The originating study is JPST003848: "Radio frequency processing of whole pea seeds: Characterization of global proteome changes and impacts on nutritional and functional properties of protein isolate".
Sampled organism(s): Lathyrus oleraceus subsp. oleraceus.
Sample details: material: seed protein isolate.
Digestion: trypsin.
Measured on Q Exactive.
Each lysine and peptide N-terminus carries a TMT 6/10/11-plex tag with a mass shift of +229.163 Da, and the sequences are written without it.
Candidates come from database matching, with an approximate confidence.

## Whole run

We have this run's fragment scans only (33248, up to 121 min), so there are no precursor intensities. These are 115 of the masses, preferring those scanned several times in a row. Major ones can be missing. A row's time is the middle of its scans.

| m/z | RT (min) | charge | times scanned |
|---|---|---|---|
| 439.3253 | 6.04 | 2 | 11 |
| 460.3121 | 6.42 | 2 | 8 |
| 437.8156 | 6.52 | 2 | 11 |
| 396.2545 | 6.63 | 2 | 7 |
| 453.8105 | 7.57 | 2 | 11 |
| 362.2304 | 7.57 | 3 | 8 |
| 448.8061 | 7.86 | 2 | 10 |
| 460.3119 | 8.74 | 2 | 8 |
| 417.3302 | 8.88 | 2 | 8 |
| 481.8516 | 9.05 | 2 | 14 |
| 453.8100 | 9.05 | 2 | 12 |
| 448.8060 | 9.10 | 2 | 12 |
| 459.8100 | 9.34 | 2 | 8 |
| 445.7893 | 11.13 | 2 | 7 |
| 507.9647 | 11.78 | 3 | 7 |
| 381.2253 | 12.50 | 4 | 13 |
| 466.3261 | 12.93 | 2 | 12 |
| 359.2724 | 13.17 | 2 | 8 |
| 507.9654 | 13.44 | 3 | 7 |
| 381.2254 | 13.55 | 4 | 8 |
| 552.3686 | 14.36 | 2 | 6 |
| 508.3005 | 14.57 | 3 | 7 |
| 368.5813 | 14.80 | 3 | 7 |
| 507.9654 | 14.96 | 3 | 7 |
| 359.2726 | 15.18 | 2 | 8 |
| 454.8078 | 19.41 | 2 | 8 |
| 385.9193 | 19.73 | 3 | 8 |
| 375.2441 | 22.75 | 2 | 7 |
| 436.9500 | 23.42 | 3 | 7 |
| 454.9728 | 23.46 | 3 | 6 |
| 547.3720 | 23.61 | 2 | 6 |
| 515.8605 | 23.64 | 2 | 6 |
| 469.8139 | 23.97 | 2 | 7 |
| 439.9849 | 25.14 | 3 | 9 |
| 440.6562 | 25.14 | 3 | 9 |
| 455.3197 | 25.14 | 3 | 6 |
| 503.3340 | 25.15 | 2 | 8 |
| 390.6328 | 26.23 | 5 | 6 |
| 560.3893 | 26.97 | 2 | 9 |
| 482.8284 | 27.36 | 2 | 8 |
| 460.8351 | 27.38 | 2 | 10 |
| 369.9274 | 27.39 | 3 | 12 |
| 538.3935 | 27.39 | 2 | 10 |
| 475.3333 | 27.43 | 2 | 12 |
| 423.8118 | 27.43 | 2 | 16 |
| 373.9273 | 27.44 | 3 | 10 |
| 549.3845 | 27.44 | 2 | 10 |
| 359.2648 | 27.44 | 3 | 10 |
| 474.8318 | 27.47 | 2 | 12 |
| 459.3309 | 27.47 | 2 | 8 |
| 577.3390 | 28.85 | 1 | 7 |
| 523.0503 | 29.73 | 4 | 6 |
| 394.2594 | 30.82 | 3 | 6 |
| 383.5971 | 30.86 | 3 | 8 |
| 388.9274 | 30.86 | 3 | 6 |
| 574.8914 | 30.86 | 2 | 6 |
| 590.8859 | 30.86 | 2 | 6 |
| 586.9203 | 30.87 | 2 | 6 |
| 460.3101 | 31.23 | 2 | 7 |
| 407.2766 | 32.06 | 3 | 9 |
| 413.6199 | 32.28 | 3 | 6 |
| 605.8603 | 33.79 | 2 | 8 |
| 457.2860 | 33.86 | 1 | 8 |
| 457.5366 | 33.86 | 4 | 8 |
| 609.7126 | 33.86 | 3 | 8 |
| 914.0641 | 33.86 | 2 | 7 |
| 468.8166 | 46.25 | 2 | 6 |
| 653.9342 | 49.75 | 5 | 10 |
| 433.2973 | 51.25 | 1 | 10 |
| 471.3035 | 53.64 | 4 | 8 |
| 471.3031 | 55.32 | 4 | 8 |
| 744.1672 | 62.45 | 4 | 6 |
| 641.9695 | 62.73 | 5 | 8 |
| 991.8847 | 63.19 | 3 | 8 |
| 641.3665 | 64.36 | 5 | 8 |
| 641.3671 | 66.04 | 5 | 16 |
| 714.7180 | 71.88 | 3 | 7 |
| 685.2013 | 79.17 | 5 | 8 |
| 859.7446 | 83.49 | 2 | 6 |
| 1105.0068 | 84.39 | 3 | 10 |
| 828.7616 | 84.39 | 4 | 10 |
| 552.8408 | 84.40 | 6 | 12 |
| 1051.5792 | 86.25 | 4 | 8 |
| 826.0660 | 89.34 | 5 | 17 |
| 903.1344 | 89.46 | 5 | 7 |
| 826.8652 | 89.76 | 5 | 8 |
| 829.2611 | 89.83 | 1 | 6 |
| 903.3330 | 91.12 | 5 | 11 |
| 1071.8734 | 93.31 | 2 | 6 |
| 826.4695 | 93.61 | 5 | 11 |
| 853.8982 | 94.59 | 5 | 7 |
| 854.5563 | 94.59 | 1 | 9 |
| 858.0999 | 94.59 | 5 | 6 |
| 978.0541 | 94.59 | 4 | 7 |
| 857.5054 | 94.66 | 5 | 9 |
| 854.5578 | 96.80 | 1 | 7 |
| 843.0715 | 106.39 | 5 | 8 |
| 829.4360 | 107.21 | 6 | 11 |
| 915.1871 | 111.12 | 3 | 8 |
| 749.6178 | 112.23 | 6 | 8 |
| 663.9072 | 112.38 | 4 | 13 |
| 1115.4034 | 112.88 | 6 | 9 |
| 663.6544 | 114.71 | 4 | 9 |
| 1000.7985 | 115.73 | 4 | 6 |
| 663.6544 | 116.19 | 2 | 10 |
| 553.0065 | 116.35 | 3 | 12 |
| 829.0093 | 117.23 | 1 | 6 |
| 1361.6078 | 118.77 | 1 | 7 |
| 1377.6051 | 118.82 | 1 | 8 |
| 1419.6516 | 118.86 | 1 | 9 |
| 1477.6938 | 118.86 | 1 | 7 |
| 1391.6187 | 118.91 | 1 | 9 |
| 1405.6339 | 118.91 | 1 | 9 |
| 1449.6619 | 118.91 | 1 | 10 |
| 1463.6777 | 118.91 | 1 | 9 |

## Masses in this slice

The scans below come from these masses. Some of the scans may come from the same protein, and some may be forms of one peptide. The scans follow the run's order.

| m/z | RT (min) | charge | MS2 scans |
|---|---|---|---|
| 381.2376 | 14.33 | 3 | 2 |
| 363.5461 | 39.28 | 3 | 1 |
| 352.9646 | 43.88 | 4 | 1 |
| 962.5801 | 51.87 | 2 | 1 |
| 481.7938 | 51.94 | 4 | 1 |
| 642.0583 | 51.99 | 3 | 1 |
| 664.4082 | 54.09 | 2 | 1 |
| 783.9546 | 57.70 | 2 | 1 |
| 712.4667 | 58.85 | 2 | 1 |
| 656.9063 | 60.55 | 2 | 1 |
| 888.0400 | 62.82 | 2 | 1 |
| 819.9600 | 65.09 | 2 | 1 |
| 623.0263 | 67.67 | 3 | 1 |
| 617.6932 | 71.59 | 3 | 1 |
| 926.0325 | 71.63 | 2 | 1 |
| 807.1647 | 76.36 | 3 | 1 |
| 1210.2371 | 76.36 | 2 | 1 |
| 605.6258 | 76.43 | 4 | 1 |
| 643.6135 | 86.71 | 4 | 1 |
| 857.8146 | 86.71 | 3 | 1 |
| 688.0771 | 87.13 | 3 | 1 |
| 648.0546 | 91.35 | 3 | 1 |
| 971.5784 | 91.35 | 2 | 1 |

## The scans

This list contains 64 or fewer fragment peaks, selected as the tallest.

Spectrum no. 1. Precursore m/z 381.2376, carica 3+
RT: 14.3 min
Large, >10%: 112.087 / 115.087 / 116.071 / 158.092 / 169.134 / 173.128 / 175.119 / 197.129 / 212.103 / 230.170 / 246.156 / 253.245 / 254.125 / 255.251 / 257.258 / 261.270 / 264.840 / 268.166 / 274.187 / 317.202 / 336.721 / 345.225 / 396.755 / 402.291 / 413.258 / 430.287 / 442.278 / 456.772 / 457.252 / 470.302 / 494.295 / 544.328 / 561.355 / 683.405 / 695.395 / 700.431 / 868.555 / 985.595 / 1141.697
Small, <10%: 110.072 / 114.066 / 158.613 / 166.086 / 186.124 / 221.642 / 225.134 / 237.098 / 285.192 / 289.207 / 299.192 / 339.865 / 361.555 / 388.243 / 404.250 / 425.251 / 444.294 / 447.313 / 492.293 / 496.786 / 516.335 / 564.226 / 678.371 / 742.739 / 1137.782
Annotated peaks: 175.119 y1 | 246.156 y2 | 345.225 y3 | 442.278 y4 | 221.642 y4(2+) | 413.258 y7(2+) | 317.202 b1 | 430.287 b2 | 544.328 b3 | 700.431 b4 | 158.092 y1-NH3 | 425.251 y4-NH3 | 695.395 y6-NH3 | 683.405 b4-NH3 | 289.207 a1 | 402.291 a2 | 516.335 a3 | 1141.697 precursor | 268.166 PVA internal | 112.087 imm. R-NH3 | 230.170 tag ion
First choice: SLNRPVAR
Posterior probability: 0.99

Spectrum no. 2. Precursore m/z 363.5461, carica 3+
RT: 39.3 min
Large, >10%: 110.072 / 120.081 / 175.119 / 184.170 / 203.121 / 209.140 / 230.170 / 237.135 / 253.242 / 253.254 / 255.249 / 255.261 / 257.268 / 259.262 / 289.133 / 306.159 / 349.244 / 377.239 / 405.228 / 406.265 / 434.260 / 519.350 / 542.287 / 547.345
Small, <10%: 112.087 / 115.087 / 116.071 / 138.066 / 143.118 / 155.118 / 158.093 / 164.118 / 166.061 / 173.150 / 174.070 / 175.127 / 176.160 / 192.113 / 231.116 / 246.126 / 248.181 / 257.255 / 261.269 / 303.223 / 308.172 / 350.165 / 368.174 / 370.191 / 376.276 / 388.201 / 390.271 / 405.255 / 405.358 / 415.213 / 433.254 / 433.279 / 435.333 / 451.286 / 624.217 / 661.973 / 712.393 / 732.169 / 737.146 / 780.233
Annotated peaks: 175.119 y1 | 306.159 y2 | 405.228 y3 | 542.287 y4 | 712.393 y6 | 377.239 b1 | 434.260 b2 | 547.345 b3 | 158.093 y1-NH3 | 289.133 y2-NH3 | 388.201 y3-NH3 | 349.244 a1 | 406.265 a2 | 519.350 a3 | 203.121 VM-CO internal | 209.140 HV-CO internal | 231.116 VM internal | 237.135 HV internal | 308.172 GIH internal | 368.174 HVM internal | 110.072 imm. H | 112.087 imm. R-NH3 | 120.081 imm. F | 230.170 tag ion
First choice: FGIHVMR
Posterior probability: 0.99

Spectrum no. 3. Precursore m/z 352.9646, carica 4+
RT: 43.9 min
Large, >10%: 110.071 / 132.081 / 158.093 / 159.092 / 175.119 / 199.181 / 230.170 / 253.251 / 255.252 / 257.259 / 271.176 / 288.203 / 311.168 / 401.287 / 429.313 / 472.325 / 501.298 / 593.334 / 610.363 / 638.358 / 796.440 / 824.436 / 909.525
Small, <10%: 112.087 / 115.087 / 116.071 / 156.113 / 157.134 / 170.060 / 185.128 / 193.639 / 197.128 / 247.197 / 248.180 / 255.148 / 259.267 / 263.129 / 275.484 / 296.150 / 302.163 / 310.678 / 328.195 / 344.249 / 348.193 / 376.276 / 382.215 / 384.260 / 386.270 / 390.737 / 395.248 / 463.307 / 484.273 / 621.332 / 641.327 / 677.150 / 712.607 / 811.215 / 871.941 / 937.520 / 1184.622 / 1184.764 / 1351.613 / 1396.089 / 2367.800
Annotated peaks: 175.119 y1 | 288.203 y2 | 401.287 y3 | 472.325 y4 | 386.270 b1 | 193.639 b1(2+) | 501.298 b2 | 638.358 b3 | 824.436 b4 | 275.484 b4(3+) | 937.520 b5 | 158.093 y1-NH3 | 271.176 y2-NH3 | 384.260 y3-NH3 | 484.273 b2-NH3 | 621.332 b3-NH3 | 310.678 b3-H2O(2+) | 311.168 b3-NH3(2+) | 610.363 a3 | 796.440 a4 | 909.525 a5 | 157.134 LA-CO internal | 185.128 LA internal | 110.071 imm. H | 112.087 imm. R-NH3 | 159.092 imm. W | 230.170 tag ion
First choice: RDHWLALIR
Posterior probability: 0.99

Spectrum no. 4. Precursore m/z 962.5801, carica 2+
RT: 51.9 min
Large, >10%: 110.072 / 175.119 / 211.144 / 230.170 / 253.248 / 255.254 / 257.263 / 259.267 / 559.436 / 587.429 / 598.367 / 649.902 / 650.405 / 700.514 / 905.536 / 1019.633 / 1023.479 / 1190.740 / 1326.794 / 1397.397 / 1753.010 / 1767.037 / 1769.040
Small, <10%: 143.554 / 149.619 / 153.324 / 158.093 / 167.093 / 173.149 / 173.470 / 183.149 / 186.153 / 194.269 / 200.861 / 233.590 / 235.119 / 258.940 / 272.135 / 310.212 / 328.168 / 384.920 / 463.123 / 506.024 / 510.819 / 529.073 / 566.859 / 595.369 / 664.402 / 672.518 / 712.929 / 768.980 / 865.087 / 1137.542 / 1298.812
Annotated peaks: 175.119 y1 | 598.367 y5 | 905.536 y8 | 587.429 b1 | 1019.633 b5 | 566.859 b6(2+) | 595.369 b7(2+) | 1326.794 b8 | 768.980 b10(2+) | 158.093 y1-NH3 | 272.135 y2-NH3 | 559.436 a1 | 310.212 PLV internal | 110.072 imm. H | 230.170 tag ion
First choice: KGLFDLGHPLVNR
Posterior probability: 0.95
Next best: KLGFDLGHPLVNR (confidence 0.05)

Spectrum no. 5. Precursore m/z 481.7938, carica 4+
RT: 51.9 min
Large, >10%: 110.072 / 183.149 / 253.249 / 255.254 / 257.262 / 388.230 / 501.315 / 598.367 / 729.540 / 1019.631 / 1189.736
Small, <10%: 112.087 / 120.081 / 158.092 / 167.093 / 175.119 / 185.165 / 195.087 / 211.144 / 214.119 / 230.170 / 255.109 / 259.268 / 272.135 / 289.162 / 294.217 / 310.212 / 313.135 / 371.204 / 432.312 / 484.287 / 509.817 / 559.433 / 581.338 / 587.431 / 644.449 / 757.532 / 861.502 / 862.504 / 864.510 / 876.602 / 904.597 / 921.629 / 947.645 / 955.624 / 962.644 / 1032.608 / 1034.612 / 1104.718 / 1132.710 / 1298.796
The same neutral mass as scan 4, at another charge and at about the same time. The peaks in common include scan 4's b1, b5, y1 and y5.
Annotated peaks: 175.119 y1 | 289.162 y2 | 388.230 y3 | 501.315 y4 | 598.367 y5 | 587.431 b1 | 294.217 b1(2+) | 644.449 b2 | 757.532 b3 | 904.597 b4 | 1019.631 b5 | 1132.710 b6 | 1189.736 b7 | 158.092 y1-NH3 | 272.135 y2-NH3 | 371.204 y3-NH3 | 484.287 y4-NH3 | 581.338 y5-NH3 | 559.433 a1 | 729.540 a3 | 876.602 a4 | 1104.718 a6 | 167.093 GH-CO internal | 183.149 PL-CO internal | 195.087 GH internal | 211.144 PL internal | 214.119 VN internal | 310.212 PLV internal | 110.072 imm. H | 112.087 imm. R-NH3 | 120.081 imm. F | 230.170 tag ion
First choice: KGLFDLGHPLVNR
Posterior probability: 0.99

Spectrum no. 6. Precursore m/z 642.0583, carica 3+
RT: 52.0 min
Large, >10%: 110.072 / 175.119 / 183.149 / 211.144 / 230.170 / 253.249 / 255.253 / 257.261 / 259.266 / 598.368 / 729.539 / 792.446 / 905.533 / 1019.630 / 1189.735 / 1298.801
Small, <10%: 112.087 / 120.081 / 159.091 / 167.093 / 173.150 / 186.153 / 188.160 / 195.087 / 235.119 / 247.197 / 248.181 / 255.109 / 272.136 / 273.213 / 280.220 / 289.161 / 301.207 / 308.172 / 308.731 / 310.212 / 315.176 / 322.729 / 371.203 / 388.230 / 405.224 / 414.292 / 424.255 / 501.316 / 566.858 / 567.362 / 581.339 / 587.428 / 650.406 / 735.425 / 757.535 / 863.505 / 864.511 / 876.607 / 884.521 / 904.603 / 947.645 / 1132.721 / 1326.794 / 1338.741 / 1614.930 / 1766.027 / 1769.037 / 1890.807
The same neutral mass as scan 5, in a different charge state and at about the same time. Recurring here: that scan's b5, b6, b7, y1, y2, y3, y4 and y5.
Annotated peaks: 175.119 y1 | 289.161 y2 | 388.230 y3 | 501.316 y4 | 598.368 y5 | 735.425 y6 | 792.446 y7 | 905.533 y8 | 587.428 b1 | 322.729 b2(2+) | 757.535 b3 | 904.603 b4 | 1019.630 b5 | 1132.721 b6 | 566.858 b6(2+) | 1189.735 b7 | 1326.794 b8 | 272.136 y2-NH3 | 371.203 y3-NH3 | 581.339 y5-NH3 | 729.539 a3 | 876.607 a4 | 1298.801 a8 | 167.093 GH-CO internal | 183.149 PL-CO internal | 195.087 GH internal | 211.144 PL internal | 235.119 HP internal | 308.172 LGH internal | 310.212 PLV internal | 405.224 LGHP internal | 424.255 PLVN internal | 110.072 imm. H | 112.087 imm. R-NH3 | 120.081 imm. F | 230.170 tag ion
First choice: KGLFDLGHPLVNR
Posterior probability: 0.99

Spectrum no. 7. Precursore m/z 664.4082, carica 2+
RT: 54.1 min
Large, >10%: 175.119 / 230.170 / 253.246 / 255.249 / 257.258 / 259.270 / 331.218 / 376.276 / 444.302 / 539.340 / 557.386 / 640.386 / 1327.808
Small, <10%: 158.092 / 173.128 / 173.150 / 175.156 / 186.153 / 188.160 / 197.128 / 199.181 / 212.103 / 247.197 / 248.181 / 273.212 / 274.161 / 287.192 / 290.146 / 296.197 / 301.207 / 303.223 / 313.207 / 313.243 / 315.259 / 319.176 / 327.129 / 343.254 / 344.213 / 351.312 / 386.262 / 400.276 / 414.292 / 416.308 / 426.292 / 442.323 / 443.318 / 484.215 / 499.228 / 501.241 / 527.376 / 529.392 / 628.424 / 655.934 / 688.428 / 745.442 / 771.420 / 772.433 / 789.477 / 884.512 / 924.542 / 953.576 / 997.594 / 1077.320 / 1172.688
Annotated peaks: 376.276 y1 | 539.340 y2 | 640.386 y3 | 771.420 y4 | 884.512 y5 | 997.594 y6 | 331.218 b1 | 444.302 b2 | 557.386 b3 | 688.428 b4 | 789.477 b5 | 426.292 b2-H2O | 303.223 a1 | 416.308 a2 | 529.392 a3 | 1327.808 precursor | 230.170 tag ion
First choice: TILMTYK
Posterior probability: 0.99

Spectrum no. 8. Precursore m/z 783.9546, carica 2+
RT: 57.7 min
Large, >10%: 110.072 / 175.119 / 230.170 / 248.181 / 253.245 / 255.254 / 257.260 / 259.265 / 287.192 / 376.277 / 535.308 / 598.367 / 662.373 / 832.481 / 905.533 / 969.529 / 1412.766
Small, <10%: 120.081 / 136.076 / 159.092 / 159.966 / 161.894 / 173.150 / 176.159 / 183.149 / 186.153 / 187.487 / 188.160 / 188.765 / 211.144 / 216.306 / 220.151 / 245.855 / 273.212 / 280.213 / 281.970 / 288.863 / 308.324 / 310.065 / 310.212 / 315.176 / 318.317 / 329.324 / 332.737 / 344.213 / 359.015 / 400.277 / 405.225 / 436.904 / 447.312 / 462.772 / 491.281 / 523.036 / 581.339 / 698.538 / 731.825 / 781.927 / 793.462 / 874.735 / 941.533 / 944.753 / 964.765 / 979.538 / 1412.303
Relative to scan 4, this peptide measures about 357.25 Da lighter. Recurring here: scan 4's y1, y5 and y8. Shifted by that mass: scan 4's b5 to 662.373 (b4 here), b8 to 969.529 (b7 here).
Annotated peaks: 175.119 y1 | 598.367 y5 | 905.533 y8 | 287.192 b1 | 400.277 b2 | 662.373 b4 | 832.481 b6 | 969.529 b7 | 581.339 y5-NH3 | 310.212 PLV internal | 405.225 LGHP internal | 110.072 imm. H | 120.081 imm. F | 230.170 tag ion
First choice: GLFDLGHPLVNR
Posterior probability: 0.98

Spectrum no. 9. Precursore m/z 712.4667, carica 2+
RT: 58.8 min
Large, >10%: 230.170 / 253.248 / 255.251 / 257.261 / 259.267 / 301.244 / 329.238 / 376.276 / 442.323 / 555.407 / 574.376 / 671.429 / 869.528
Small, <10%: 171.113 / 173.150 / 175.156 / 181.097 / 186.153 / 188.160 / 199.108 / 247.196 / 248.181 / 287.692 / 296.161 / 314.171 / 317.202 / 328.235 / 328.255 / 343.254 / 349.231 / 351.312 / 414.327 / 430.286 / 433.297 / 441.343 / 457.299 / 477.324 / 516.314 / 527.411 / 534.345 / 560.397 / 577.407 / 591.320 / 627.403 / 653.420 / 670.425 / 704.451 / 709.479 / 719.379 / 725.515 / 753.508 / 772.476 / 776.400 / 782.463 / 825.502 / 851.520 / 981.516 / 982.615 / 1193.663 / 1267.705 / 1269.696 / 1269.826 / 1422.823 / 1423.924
Annotated peaks: 376.276 y1 | 477.324 y2 | 574.376 y3 | 671.429 y4 | 772.476 y5 | 869.528 y6 | 982.615 y7 | 329.238 b1 | 442.323 b2 | 555.407 b3 | 753.508 b5 | 653.420 y4-H2O | 851.520 y6-H2O | 301.244 a1 | 414.327 a2 | 527.411 a3 | 725.515 a5 | 1423.924 precursor | 171.113 PT-CO internal | 181.097 PT-H2O internal | 199.108 PT internal | 296.161 PTP internal | 230.170 tag ion
First choice: VLLPTPPTK
Posterior probability: 0.99

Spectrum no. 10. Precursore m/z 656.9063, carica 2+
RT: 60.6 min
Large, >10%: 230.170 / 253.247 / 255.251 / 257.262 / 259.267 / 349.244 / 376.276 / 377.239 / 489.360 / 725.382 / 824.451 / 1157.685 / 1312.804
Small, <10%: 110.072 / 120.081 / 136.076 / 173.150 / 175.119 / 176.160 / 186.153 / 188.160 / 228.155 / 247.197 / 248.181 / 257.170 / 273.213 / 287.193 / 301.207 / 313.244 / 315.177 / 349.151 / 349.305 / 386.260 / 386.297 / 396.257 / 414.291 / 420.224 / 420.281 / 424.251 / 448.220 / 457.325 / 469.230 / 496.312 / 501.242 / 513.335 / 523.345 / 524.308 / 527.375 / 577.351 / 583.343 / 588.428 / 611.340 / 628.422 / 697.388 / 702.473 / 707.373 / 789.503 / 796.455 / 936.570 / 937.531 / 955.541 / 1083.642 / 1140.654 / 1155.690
Annotated peaks: 376.276 y1 | 489.360 y2 | 588.428 y3 | 702.473 y4 | 789.503 y5 | 936.570 y6 | 377.239 b1 | 524.308 b2 | 611.340 b3 | 725.382 b4 | 824.451 b5 | 937.531 b6 | 707.373 b4-H2O | 349.244 a1 | 496.312 a2 | 583.343 a3 | 697.388 a4 | 796.455 a5 | 1312.804 precursor | 349.151 FSN internal | 448.220 FSNV internal | 120.081 imm. F | 230.170 tag ion
First choice: FFSNVIK
Posterior probability: 0.99

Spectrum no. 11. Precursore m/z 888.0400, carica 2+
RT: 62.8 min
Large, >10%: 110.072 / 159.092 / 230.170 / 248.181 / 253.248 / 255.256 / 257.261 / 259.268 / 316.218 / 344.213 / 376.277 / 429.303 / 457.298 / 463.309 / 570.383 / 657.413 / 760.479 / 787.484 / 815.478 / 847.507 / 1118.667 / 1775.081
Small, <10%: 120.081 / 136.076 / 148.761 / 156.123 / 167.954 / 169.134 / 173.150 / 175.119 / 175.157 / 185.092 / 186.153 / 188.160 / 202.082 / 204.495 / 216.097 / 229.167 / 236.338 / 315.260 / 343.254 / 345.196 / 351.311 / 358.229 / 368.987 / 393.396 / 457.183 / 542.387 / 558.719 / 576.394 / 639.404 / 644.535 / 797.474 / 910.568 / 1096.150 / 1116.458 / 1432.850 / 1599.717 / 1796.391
Annotated peaks: 376.277 y1 | 463.309 y2 | 576.394 y3 | 760.479 y5 | 847.507 y6 | 1118.667 y9 | 344.213 b1 | 457.298 b2 | 570.383 b3 | 657.413 b4 | 815.478 b6 | 639.404 b4-H2O | 797.474 b6-H2O | 910.568 b7-H2O | 316.218 a1 | 429.303 a2 | 542.387 a3 | 787.484 a6 | 1775.081 precursor | 230.170 tag ion
First choice: NLLSGTISPSLSK
Posterior probability: 0.99

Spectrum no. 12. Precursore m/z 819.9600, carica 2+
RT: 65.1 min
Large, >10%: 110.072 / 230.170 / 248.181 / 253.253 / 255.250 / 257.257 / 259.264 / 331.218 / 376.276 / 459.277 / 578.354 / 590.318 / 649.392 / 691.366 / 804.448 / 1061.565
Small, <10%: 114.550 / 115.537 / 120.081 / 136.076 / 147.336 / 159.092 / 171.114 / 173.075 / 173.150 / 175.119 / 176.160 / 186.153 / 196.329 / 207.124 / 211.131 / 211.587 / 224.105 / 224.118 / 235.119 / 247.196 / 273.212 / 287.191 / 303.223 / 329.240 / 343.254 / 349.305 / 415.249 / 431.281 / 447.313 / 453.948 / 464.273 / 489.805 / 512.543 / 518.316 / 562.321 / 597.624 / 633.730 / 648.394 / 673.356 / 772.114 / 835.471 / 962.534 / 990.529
Annotated peaks: 376.276 y1 | 447.313 y2 | 578.354 y3 | 649.392 y4 | 835.471 y5 | 331.218 b1 | 459.277 b2 | 590.318 b3 | 691.366 b4 | 804.448 b5 | 990.529 b6 | 1061.565 b7 | 673.356 b4-H2O | 303.223 a1 | 431.281 a2 | 562.321 a3 | 962.534 a6 | 159.092 imm. W | 230.170 tag ion
First choice: TQMTLWAMAK
Posterior probability: 0.99

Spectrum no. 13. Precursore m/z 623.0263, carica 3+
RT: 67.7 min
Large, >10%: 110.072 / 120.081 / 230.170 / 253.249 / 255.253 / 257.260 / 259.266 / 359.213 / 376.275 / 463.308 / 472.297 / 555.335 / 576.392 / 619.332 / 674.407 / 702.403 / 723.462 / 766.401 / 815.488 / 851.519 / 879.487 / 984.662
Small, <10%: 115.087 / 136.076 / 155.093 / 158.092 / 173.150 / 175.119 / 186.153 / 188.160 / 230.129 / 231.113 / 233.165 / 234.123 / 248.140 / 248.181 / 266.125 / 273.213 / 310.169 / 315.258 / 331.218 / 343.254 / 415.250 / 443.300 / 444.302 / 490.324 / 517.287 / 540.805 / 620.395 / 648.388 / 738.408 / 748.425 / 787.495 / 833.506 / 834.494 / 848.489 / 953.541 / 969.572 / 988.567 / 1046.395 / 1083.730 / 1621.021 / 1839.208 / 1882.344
Annotated peaks: 376.275 y1 | 463.308 y2 | 576.392 y3 | 723.462 y4 | 851.519 y5 | 359.213 b1 | 472.297 b2 | 619.332 b3 | 766.401 b4 | 879.487 b5 | 833.506 y5-H2O | 834.494 y5-NH3 | 555.335 b3-CH4SO | 702.403 b4-CH4SO | 815.488 b5-CH4SO | 331.218 a1 | 444.302 a2 | 738.408 a4 | 110.072 imm. H | 120.081 imm. F | 230.170 tag ion
First choice: EIM[+15.9949]FLHQFLSK
Posterior probability: 0.99

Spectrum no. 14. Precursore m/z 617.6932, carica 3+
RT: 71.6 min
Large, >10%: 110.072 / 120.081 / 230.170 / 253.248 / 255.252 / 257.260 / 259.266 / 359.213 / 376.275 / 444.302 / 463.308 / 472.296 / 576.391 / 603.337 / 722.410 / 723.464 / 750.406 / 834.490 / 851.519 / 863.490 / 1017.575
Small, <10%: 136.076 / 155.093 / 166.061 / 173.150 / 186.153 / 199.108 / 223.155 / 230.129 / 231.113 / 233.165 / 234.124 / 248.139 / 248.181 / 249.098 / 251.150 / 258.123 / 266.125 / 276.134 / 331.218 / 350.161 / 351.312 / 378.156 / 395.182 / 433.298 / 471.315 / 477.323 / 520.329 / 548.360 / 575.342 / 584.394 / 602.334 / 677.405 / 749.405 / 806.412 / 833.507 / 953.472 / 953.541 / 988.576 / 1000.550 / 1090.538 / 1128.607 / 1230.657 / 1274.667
Against scan 13, this peptide measures about 16.00 Da lighter. The peaks in common include scan 13's b1, b2, y1, y2, y3, y4 and y5. Shifted by that mass: that scan's b3 to 603.337, b4 to 750.406, b5 to 863.490.
Annotated peaks: 376.275 y1 | 463.308 y2 | 576.391 y3 | 723.464 y4 | 851.519 y5 | 988.576 y6 | 359.213 b1 | 472.296 b2 | 603.337 b3 | 750.406 b4 | 863.490 b5 | 1000.550 b6 | 1128.607 b7 | 223.155 y2-H2O(2+) | 833.507 y5-H2O | 834.490 y5-NH3 | 331.218 a1 | 444.302 a2 | 575.342 a3 | 722.410 a4 | 248.139 QF-CO internal | 251.150 LH internal | 266.125 HQ internal | 276.134 QF internal | 110.072 imm. H | 120.081 imm. F | 230.170 tag ion
First choice: EIMFLHQFLSK
Posterior probability: 0.99

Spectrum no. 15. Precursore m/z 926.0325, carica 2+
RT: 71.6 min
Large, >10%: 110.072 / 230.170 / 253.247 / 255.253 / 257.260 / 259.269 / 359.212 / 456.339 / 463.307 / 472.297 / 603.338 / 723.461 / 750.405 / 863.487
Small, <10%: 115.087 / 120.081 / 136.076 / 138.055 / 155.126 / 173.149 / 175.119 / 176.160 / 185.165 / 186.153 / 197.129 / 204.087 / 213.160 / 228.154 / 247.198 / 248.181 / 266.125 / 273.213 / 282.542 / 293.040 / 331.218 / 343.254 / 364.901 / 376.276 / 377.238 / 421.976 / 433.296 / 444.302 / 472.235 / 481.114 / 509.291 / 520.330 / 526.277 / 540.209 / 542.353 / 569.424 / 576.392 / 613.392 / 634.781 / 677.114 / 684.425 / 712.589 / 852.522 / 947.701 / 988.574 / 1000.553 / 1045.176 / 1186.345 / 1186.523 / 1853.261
Same neutral mass as scan 14, at another charge and at about the same time. The peaks in common include scan 14's b4, b5, b6, y1, y2, y3, y4 and y6.
Annotated peaks: 376.276 y1 | 463.307 y2 | 576.392 y3 | 723.461 y4 | 988.574 y6 | 359.212 b1 | 472.297 b2 | 603.338 b3 | 750.405 b4 | 863.487 b5 | 1000.553 b6 | 331.218 a1 | 444.302 a2 | 526.277 FLHQ internal | 110.072 imm. H | 120.081 imm. F | 230.170 tag ion
First choice: EIMFLHQFLSK
Posterior probability: 0.99

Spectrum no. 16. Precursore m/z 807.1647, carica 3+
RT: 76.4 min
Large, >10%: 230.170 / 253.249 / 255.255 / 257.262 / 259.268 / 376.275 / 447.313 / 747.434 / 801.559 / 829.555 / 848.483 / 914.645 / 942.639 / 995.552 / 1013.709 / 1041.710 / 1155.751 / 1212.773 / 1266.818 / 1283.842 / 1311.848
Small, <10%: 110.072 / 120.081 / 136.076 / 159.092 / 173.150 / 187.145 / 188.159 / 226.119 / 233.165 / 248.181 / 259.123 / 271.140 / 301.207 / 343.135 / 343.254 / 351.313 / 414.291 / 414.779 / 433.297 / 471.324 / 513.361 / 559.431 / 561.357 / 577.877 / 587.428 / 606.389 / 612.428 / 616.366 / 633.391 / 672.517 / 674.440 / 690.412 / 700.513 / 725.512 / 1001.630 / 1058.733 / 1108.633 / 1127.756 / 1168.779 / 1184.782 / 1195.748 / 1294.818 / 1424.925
Annotated peaks: 376.275 y1 | 447.313 y2 | 633.391 y3 | 690.412 y4 | 747.434 y5 | 848.483 y6 | 995.552 y7 | 1108.633 y8 | 587.428 b1 | 700.513 b2 | 829.555 b3 | 942.639 b4 | 1041.710 b5 | 1155.751 b6 | 1212.773 b7 | 1311.848 b8 | 1424.925 b9 | 616.366 y3-NH3 | 1195.748 b7-NH3 | 1294.818 b8-NH3 | 559.431 a1 | 672.517 a2 | 801.559 a3 | 914.645 a4 | 1013.709 a5 | 1127.756 a6 | 1184.782 a7 | 1283.842 a8 | 271.140 VNG internal | 120.081 imm. F | 159.092 imm. W | 230.170 tag ion
First choice: KLELVNGVLFTGGWAK
Posterior probability: 0.99

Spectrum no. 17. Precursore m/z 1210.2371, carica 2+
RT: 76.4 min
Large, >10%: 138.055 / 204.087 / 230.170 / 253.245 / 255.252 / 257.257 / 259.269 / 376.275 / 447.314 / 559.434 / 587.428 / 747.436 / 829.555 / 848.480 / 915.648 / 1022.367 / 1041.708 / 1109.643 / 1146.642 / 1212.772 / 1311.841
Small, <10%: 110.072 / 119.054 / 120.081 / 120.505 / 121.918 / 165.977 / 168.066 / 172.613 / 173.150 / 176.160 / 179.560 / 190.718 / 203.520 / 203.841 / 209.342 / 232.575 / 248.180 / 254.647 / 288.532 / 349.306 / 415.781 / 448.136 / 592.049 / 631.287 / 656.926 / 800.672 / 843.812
The same neutral mass as scan 16, in a different charge state and at about the same time. Shared peaks include that scan's b3, b5, b7, b8, y1, y2, y5 and y6.
Annotated peaks: 376.275 y1 | 447.314 y2 | 747.436 y5 | 848.480 y6 | 587.428 b1 | 829.555 b3 | 1041.708 b5 | 1212.772 b7 | 1311.841 b8 | 559.434 a1 | 120.081 imm. F | 230.170 tag ion
First choice: KLELVNGVLFTGGWAK
Posterior probability: 0.99

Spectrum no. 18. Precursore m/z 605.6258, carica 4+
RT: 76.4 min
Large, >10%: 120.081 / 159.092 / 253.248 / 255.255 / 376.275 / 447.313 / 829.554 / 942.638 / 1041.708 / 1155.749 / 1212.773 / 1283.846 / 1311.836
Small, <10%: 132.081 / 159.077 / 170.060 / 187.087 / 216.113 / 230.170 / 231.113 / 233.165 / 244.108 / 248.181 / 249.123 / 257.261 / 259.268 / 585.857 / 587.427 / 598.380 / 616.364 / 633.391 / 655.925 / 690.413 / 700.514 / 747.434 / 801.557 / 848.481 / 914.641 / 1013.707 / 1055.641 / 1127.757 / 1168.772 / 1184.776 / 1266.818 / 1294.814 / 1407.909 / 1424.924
Same neutral mass as scan 16, at another charge and at about the same time. Shared peaks include scan 16's b8, b9, y1, y2, y3, y4, y5 and y6.
Annotated peaks: 376.275 y1 | 447.313 y2 | 633.391 y3 | 690.413 y4 | 747.434 y5 | 848.481 y6 | 587.427 b1 | 700.514 b2 | 829.554 b3 | 942.638 b4 | 1041.708 b5 | 1155.749 b6 | 1212.773 b7 | 1311.836 b8 | 1424.924 b9 | 616.364 y3-NH3 | 598.380 b7-NH3(2+) | 1294.814 b8-NH3 | 801.557 a3 | 914.641 a4 | 1013.707 a5 | 1127.757 a6 | 1184.776 a7 | 1283.846 a8 | 159.077 TG internal | 216.113 GW-CO internal | 231.113 FT-H2O internal | 244.108 GW internal | 249.123 FT internal | 120.081 imm. F | 159.092 imm. W | 230.170 tag ion
First choice: KLELVNGVLFTGGWAK
Posterior probability: 0.99

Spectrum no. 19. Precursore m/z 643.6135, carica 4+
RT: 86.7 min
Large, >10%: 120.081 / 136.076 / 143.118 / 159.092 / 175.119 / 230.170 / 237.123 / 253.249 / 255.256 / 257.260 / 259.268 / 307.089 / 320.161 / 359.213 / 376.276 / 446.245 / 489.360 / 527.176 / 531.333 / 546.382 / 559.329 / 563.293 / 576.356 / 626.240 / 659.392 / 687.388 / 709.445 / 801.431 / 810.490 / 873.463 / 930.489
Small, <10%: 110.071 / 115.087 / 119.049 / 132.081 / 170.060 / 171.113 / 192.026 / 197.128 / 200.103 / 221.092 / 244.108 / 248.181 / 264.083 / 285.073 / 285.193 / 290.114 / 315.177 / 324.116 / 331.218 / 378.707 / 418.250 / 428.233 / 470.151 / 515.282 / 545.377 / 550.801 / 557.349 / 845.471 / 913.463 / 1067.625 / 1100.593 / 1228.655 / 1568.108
Annotated peaks: 376.276 y1 | 489.360 y2 | 546.382 y3 | 709.445 y4 | 810.490 y5 | 1067.625 y8 | 359.213 b1 | 446.245 b2 | 559.329 b3 | 687.388 b4 | 873.463 b5 | 930.489 b6 | 1100.593 b8 | 1228.655 b10 | 428.233 b2-H2O | 913.463 b6-NH3 | 331.218 a1 | 418.250 a2 | 531.333 a3 | 659.392 a4 | 845.471 a5 | 143.118 VA-CO internal | 171.113 VA internal | 200.103 AAG internal | 221.092 YG internal | 244.108 WG internal | 136.076 imm. Y | 159.092 imm. W | 230.170 tag ion
First choice: ESLQWGVAAGLYSGLTYGLK
Posterior probability: 0.99

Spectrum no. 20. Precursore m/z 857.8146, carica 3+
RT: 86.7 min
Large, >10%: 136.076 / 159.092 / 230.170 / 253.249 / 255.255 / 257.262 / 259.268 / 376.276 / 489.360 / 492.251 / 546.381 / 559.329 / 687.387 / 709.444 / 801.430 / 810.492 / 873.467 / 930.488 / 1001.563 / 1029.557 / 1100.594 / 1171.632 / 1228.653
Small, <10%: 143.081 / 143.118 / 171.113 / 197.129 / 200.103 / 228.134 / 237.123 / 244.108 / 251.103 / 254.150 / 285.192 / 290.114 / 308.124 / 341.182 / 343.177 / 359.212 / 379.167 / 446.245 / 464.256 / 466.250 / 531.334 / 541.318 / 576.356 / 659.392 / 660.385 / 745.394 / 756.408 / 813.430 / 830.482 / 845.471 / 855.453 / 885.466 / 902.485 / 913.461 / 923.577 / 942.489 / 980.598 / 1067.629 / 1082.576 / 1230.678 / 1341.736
Same neutral mass as scan 19, at another charge and at about the same time. The peaks in common include scan 19's b8, b10, y1, y2, y3, y4, y5 and y8.
Annotated peaks: 376.276 y1 | 489.360 y2 | 546.381 y3 | 709.444 y4 | 810.492 y5 | 923.577 y6 | 980.598 y7 | 1067.629 y8 | 359.212 b1 | 446.245 b2 | 559.329 b3 | 687.387 b4 | 873.467 b5 | 930.488 b6 | 1029.557 b7 | 1100.594 b8 | 1171.632 b9 | 1228.653 b10 | 1341.736 b11 | 541.318 b3-H2O | 855.453 b5-H2O | 913.461 b6-NH3 | 1082.576 b8-H2O | 531.334 a3 | 659.392 a4 | 845.471 a5 | 1001.563 a7 | 143.081 AA internal | 143.118 VA-CO internal | 171.113 VA internal | 200.103 AAG internal | 228.134 GVA internal | 244.108 WG internal | 251.103 YS internal | 290.114 YSG-H2O internal | 308.124 YSG internal | 343.177 WGV internal | 136.076 imm. Y | 159.092 imm. W | 230.170 tag ion
First choice: ESLQWGVAAGLYSGLTYGLK
Posterior probability: 0.99

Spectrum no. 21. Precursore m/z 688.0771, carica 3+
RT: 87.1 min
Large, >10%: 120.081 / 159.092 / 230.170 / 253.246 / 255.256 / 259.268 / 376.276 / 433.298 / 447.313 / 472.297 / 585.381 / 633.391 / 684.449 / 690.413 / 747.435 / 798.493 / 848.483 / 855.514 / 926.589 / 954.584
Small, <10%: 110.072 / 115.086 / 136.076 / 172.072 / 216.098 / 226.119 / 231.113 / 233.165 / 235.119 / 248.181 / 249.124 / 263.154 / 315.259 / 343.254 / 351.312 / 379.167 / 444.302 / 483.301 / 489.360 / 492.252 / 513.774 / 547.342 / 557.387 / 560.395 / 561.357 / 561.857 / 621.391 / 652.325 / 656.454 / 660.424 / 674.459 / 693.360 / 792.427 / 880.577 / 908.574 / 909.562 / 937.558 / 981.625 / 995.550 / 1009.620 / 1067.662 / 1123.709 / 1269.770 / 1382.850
Against scan 17, the neutral mass is about 357.25 Da lighter. The peaks in common include scan 17's y1, y2, y5 and y6. Moved by the same mass: that scan's b3 to 472.297 (b2 here), b5 to 684.449 (b4 here), b7 to 855.514 (b6 here), b8 to 954.584 (b7 here).
Annotated peaks: 376.276 y1 | 447.313 y2 | 633.391 y3 | 690.413 y4 | 747.435 y5 | 848.483 y6 | 995.550 y7 | 343.254 b1 | 472.297 b2 | 585.381 b3 | 684.449 b4 | 798.493 b5 | 855.514 b6 | 954.584 b7 | 1067.662 b8 | 937.558 b7-NH3 | 315.259 a1 | 444.302 a2 | 557.387 a3 | 656.454 a4 | 926.589 a7 | 172.072 NG internal | 216.098 TGG internal | 231.113 FT-H2O internal | 249.124 FT internal | 120.081 imm. F | 159.092 imm. W | 230.170 tag ion
First choice: LELVNGVLFTGGWAK
Posterior probability: 0.99

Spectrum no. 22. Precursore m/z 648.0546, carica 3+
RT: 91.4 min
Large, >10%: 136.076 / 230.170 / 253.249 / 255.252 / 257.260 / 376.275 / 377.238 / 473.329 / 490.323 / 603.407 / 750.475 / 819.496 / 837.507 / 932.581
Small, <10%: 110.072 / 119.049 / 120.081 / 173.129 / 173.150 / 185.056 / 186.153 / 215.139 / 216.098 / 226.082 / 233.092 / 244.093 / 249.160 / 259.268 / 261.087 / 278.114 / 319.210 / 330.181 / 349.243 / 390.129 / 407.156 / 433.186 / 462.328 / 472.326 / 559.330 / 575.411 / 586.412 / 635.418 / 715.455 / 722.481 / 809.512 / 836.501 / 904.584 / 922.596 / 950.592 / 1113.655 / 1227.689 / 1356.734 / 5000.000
Annotated peaks: 376.275 y1 | 473.329 y2 | 586.412 y3 | 715.455 y4 | 377.238 b1 | 490.323 b2 | 603.407 b3 | 750.475 b4 | 837.507 b5 | 950.592 b6 | 1113.655 b7 | 1227.689 b8 | 1356.734 b9 | 819.496 b5-H2O | 932.581 b6-H2O | 349.243 a1 | 462.328 a2 | 575.411 a3 | 722.481 a4 | 809.512 a5 | 922.596 a6 | 216.098 NE-CO internal | 226.082 NE-H2O internal | 244.093 NE internal | 278.114 YN internal | 407.156 YNE internal | 120.081 imm. F | 136.076 imm. Y | 230.170 tag ion
First choice: FLIFSLYNEIPK
Posterior probability: 0.99

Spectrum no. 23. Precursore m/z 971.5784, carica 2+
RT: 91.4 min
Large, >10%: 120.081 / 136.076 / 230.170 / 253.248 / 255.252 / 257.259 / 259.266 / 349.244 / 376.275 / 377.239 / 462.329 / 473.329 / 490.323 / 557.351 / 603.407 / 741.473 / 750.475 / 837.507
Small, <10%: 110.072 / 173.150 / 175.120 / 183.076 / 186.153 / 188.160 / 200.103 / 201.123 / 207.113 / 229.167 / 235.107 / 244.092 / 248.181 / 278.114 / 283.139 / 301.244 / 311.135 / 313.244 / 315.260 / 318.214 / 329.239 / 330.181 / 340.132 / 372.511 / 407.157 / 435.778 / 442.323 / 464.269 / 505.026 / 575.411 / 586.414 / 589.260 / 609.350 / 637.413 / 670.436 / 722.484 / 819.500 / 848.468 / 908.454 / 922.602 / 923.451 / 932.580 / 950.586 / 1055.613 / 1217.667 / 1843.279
Same neutral mass as scan 22, in a different charge state and at about the same time. The peaks in common include that scan's b2, b3, b4, b5, b6, y1, y2 and y3.
Annotated peaks: 376.275 y1 | 473.329 y2 | 586.414 y3 | 377.239 b1 | 490.323 b2 | 603.407 b3 | 750.475 b4 | 837.507 b5 | 950.586 b6 | 819.500 b5-H2O | 932.580 b6-H2O | 349.244 a1 | 462.329 a2 | 575.411 a3 | 722.484 a4 | 922.602 a6 | 201.123 SL internal | 207.113 FS-CO internal | 235.107 FS internal | 244.092 NE internal | 278.114 YN internal | 407.157 YNE internal | 120.081 imm. F | 136.076 imm. Y | 230.170 tag ion
First choice: FLIFSLYNEIPK
Posterior probability: 0.99

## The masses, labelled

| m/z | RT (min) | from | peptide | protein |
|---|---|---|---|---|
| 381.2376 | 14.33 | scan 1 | SLNRPVAR | folate gamma-glutamyl hydrolase (A0A9D4X0Z7) |
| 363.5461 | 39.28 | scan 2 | FGIHVMR | Alpha-galactosidase (A0A9D4WSZ9) |
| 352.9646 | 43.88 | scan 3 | RDHWLALIR | Uncharacterized protein (A0A9D4XYV0) |
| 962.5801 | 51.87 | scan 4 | KGLFDLGHPLVNR | Outer envelope pore protein 16-2, chloroplastic (A0A9D5GZ63) |
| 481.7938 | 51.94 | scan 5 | KGLFDLGHPLVNR | Outer envelope pore protein 16-2, chloroplastic (A0A9D5GZ63) |
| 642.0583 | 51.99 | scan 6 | KGLFDLGHPLVNR | Outer envelope pore protein 16-2, chloroplastic (A0A9D5GZ63) |
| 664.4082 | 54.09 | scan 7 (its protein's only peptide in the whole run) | TILMTYK | Eukaryotic translation initiation factor 3 subunit L (A0A9D5ACW5) (rests on one peptide) |
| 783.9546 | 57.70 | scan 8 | GLFDLGHPLVNR | Outer envelope pore protein 16-2, chloroplastic (A0A9D5GZ63) |
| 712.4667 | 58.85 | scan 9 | VLLPTPPTK | isoamylase (A0A9D4WN97) |
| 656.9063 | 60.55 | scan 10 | FFSNVIK | isoamylase (A0A9D4WN97) |
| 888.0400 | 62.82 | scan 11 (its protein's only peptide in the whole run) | NLLSGTISPSLSK | Leucine-rich repeat-containing N-terminal plant-type domain-containing protein (A0A9D5AJQ2) (rests on one peptide) |
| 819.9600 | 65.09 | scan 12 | TQMTLWAMAK | Alpha-galactosidase (A0A9D4WSZ9) |
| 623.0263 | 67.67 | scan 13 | EIM[+15.9949]FLHQFLSK | Uncharacterized protein (A0A9D4XYV0) |
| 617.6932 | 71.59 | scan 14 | EIMFLHQFLSK | Uncharacterized protein (A0A9D4XYV0) |
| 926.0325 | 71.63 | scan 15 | EIMFLHQFLSK | Uncharacterized protein (A0A9D4XYV0) |
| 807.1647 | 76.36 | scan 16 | KLELVNGVLFTGGWAK | folate gamma-glutamyl hydrolase (A0A9D4X0Z7) |
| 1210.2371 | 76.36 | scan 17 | KLELVNGVLFTGGWAK | folate gamma-glutamyl hydrolase (A0A9D4X0Z7) |
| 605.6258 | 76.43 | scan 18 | KLELVNGVLFTGGWAK | folate gamma-glutamyl hydrolase (A0A9D4X0Z7) |
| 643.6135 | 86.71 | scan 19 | ESLQWGVAAGLYSGLTYGLK | Outer envelope pore protein 16-2, chloroplastic (A0A9D5GZ63) |
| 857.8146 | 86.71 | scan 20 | ESLQWGVAAGLYSGLTYGLK | Outer envelope pore protein 16-2, chloroplastic (A0A9D5GZ63) |
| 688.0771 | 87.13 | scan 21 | LELVNGVLFTGGWAK | folate gamma-glutamyl hydrolase (A0A9D4X0Z7) |
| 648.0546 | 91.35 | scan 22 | FLIFSLYNEIPK | Uncharacterized protein (A0A9D4XYV0) |
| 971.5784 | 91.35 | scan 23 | FLIFSLYNEIPK | Uncharacterized protein (A0A9D4XYV0) |

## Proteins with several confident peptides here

- Scans 1, 16, 17, 18 and 21: 3 peptides of folate gamma-glutamyl hydrolase (KIW84_056597, A0A9D4X0Z7). These scans cover residues 103-118 and 299-306 of its 335 residues.
- Scans 2 and 12: 2 peptides of Alpha-galactosidase (KIW84_052758, A0A9D4WSZ9). These scans cover residues 134-140 and 347-356 of its 644 residues.
- Scans 3, 13, 14, 15, 22 and 23: 3 peptides of Uncharacterized protein (KIW84_032929, A0A9D4XYV0). These scans cover residues 309-328 and 368-379 of its 713 residues.
- Scans 4, 5, 6, 8, 19 and 20: 3 peptides of Outer envelope pore protein 16-2, chloroplastic (KIW84_014402, A0A9D5GZ63). These scans cover residues 47-59 and 131-150 of its 205 residues.
- Scans 9 and 10: 2 peptides of isoamylase (KIW84_051671, A0A9D4WN97). These scans cover residues 669-675 and 734-742 of its 785 residues.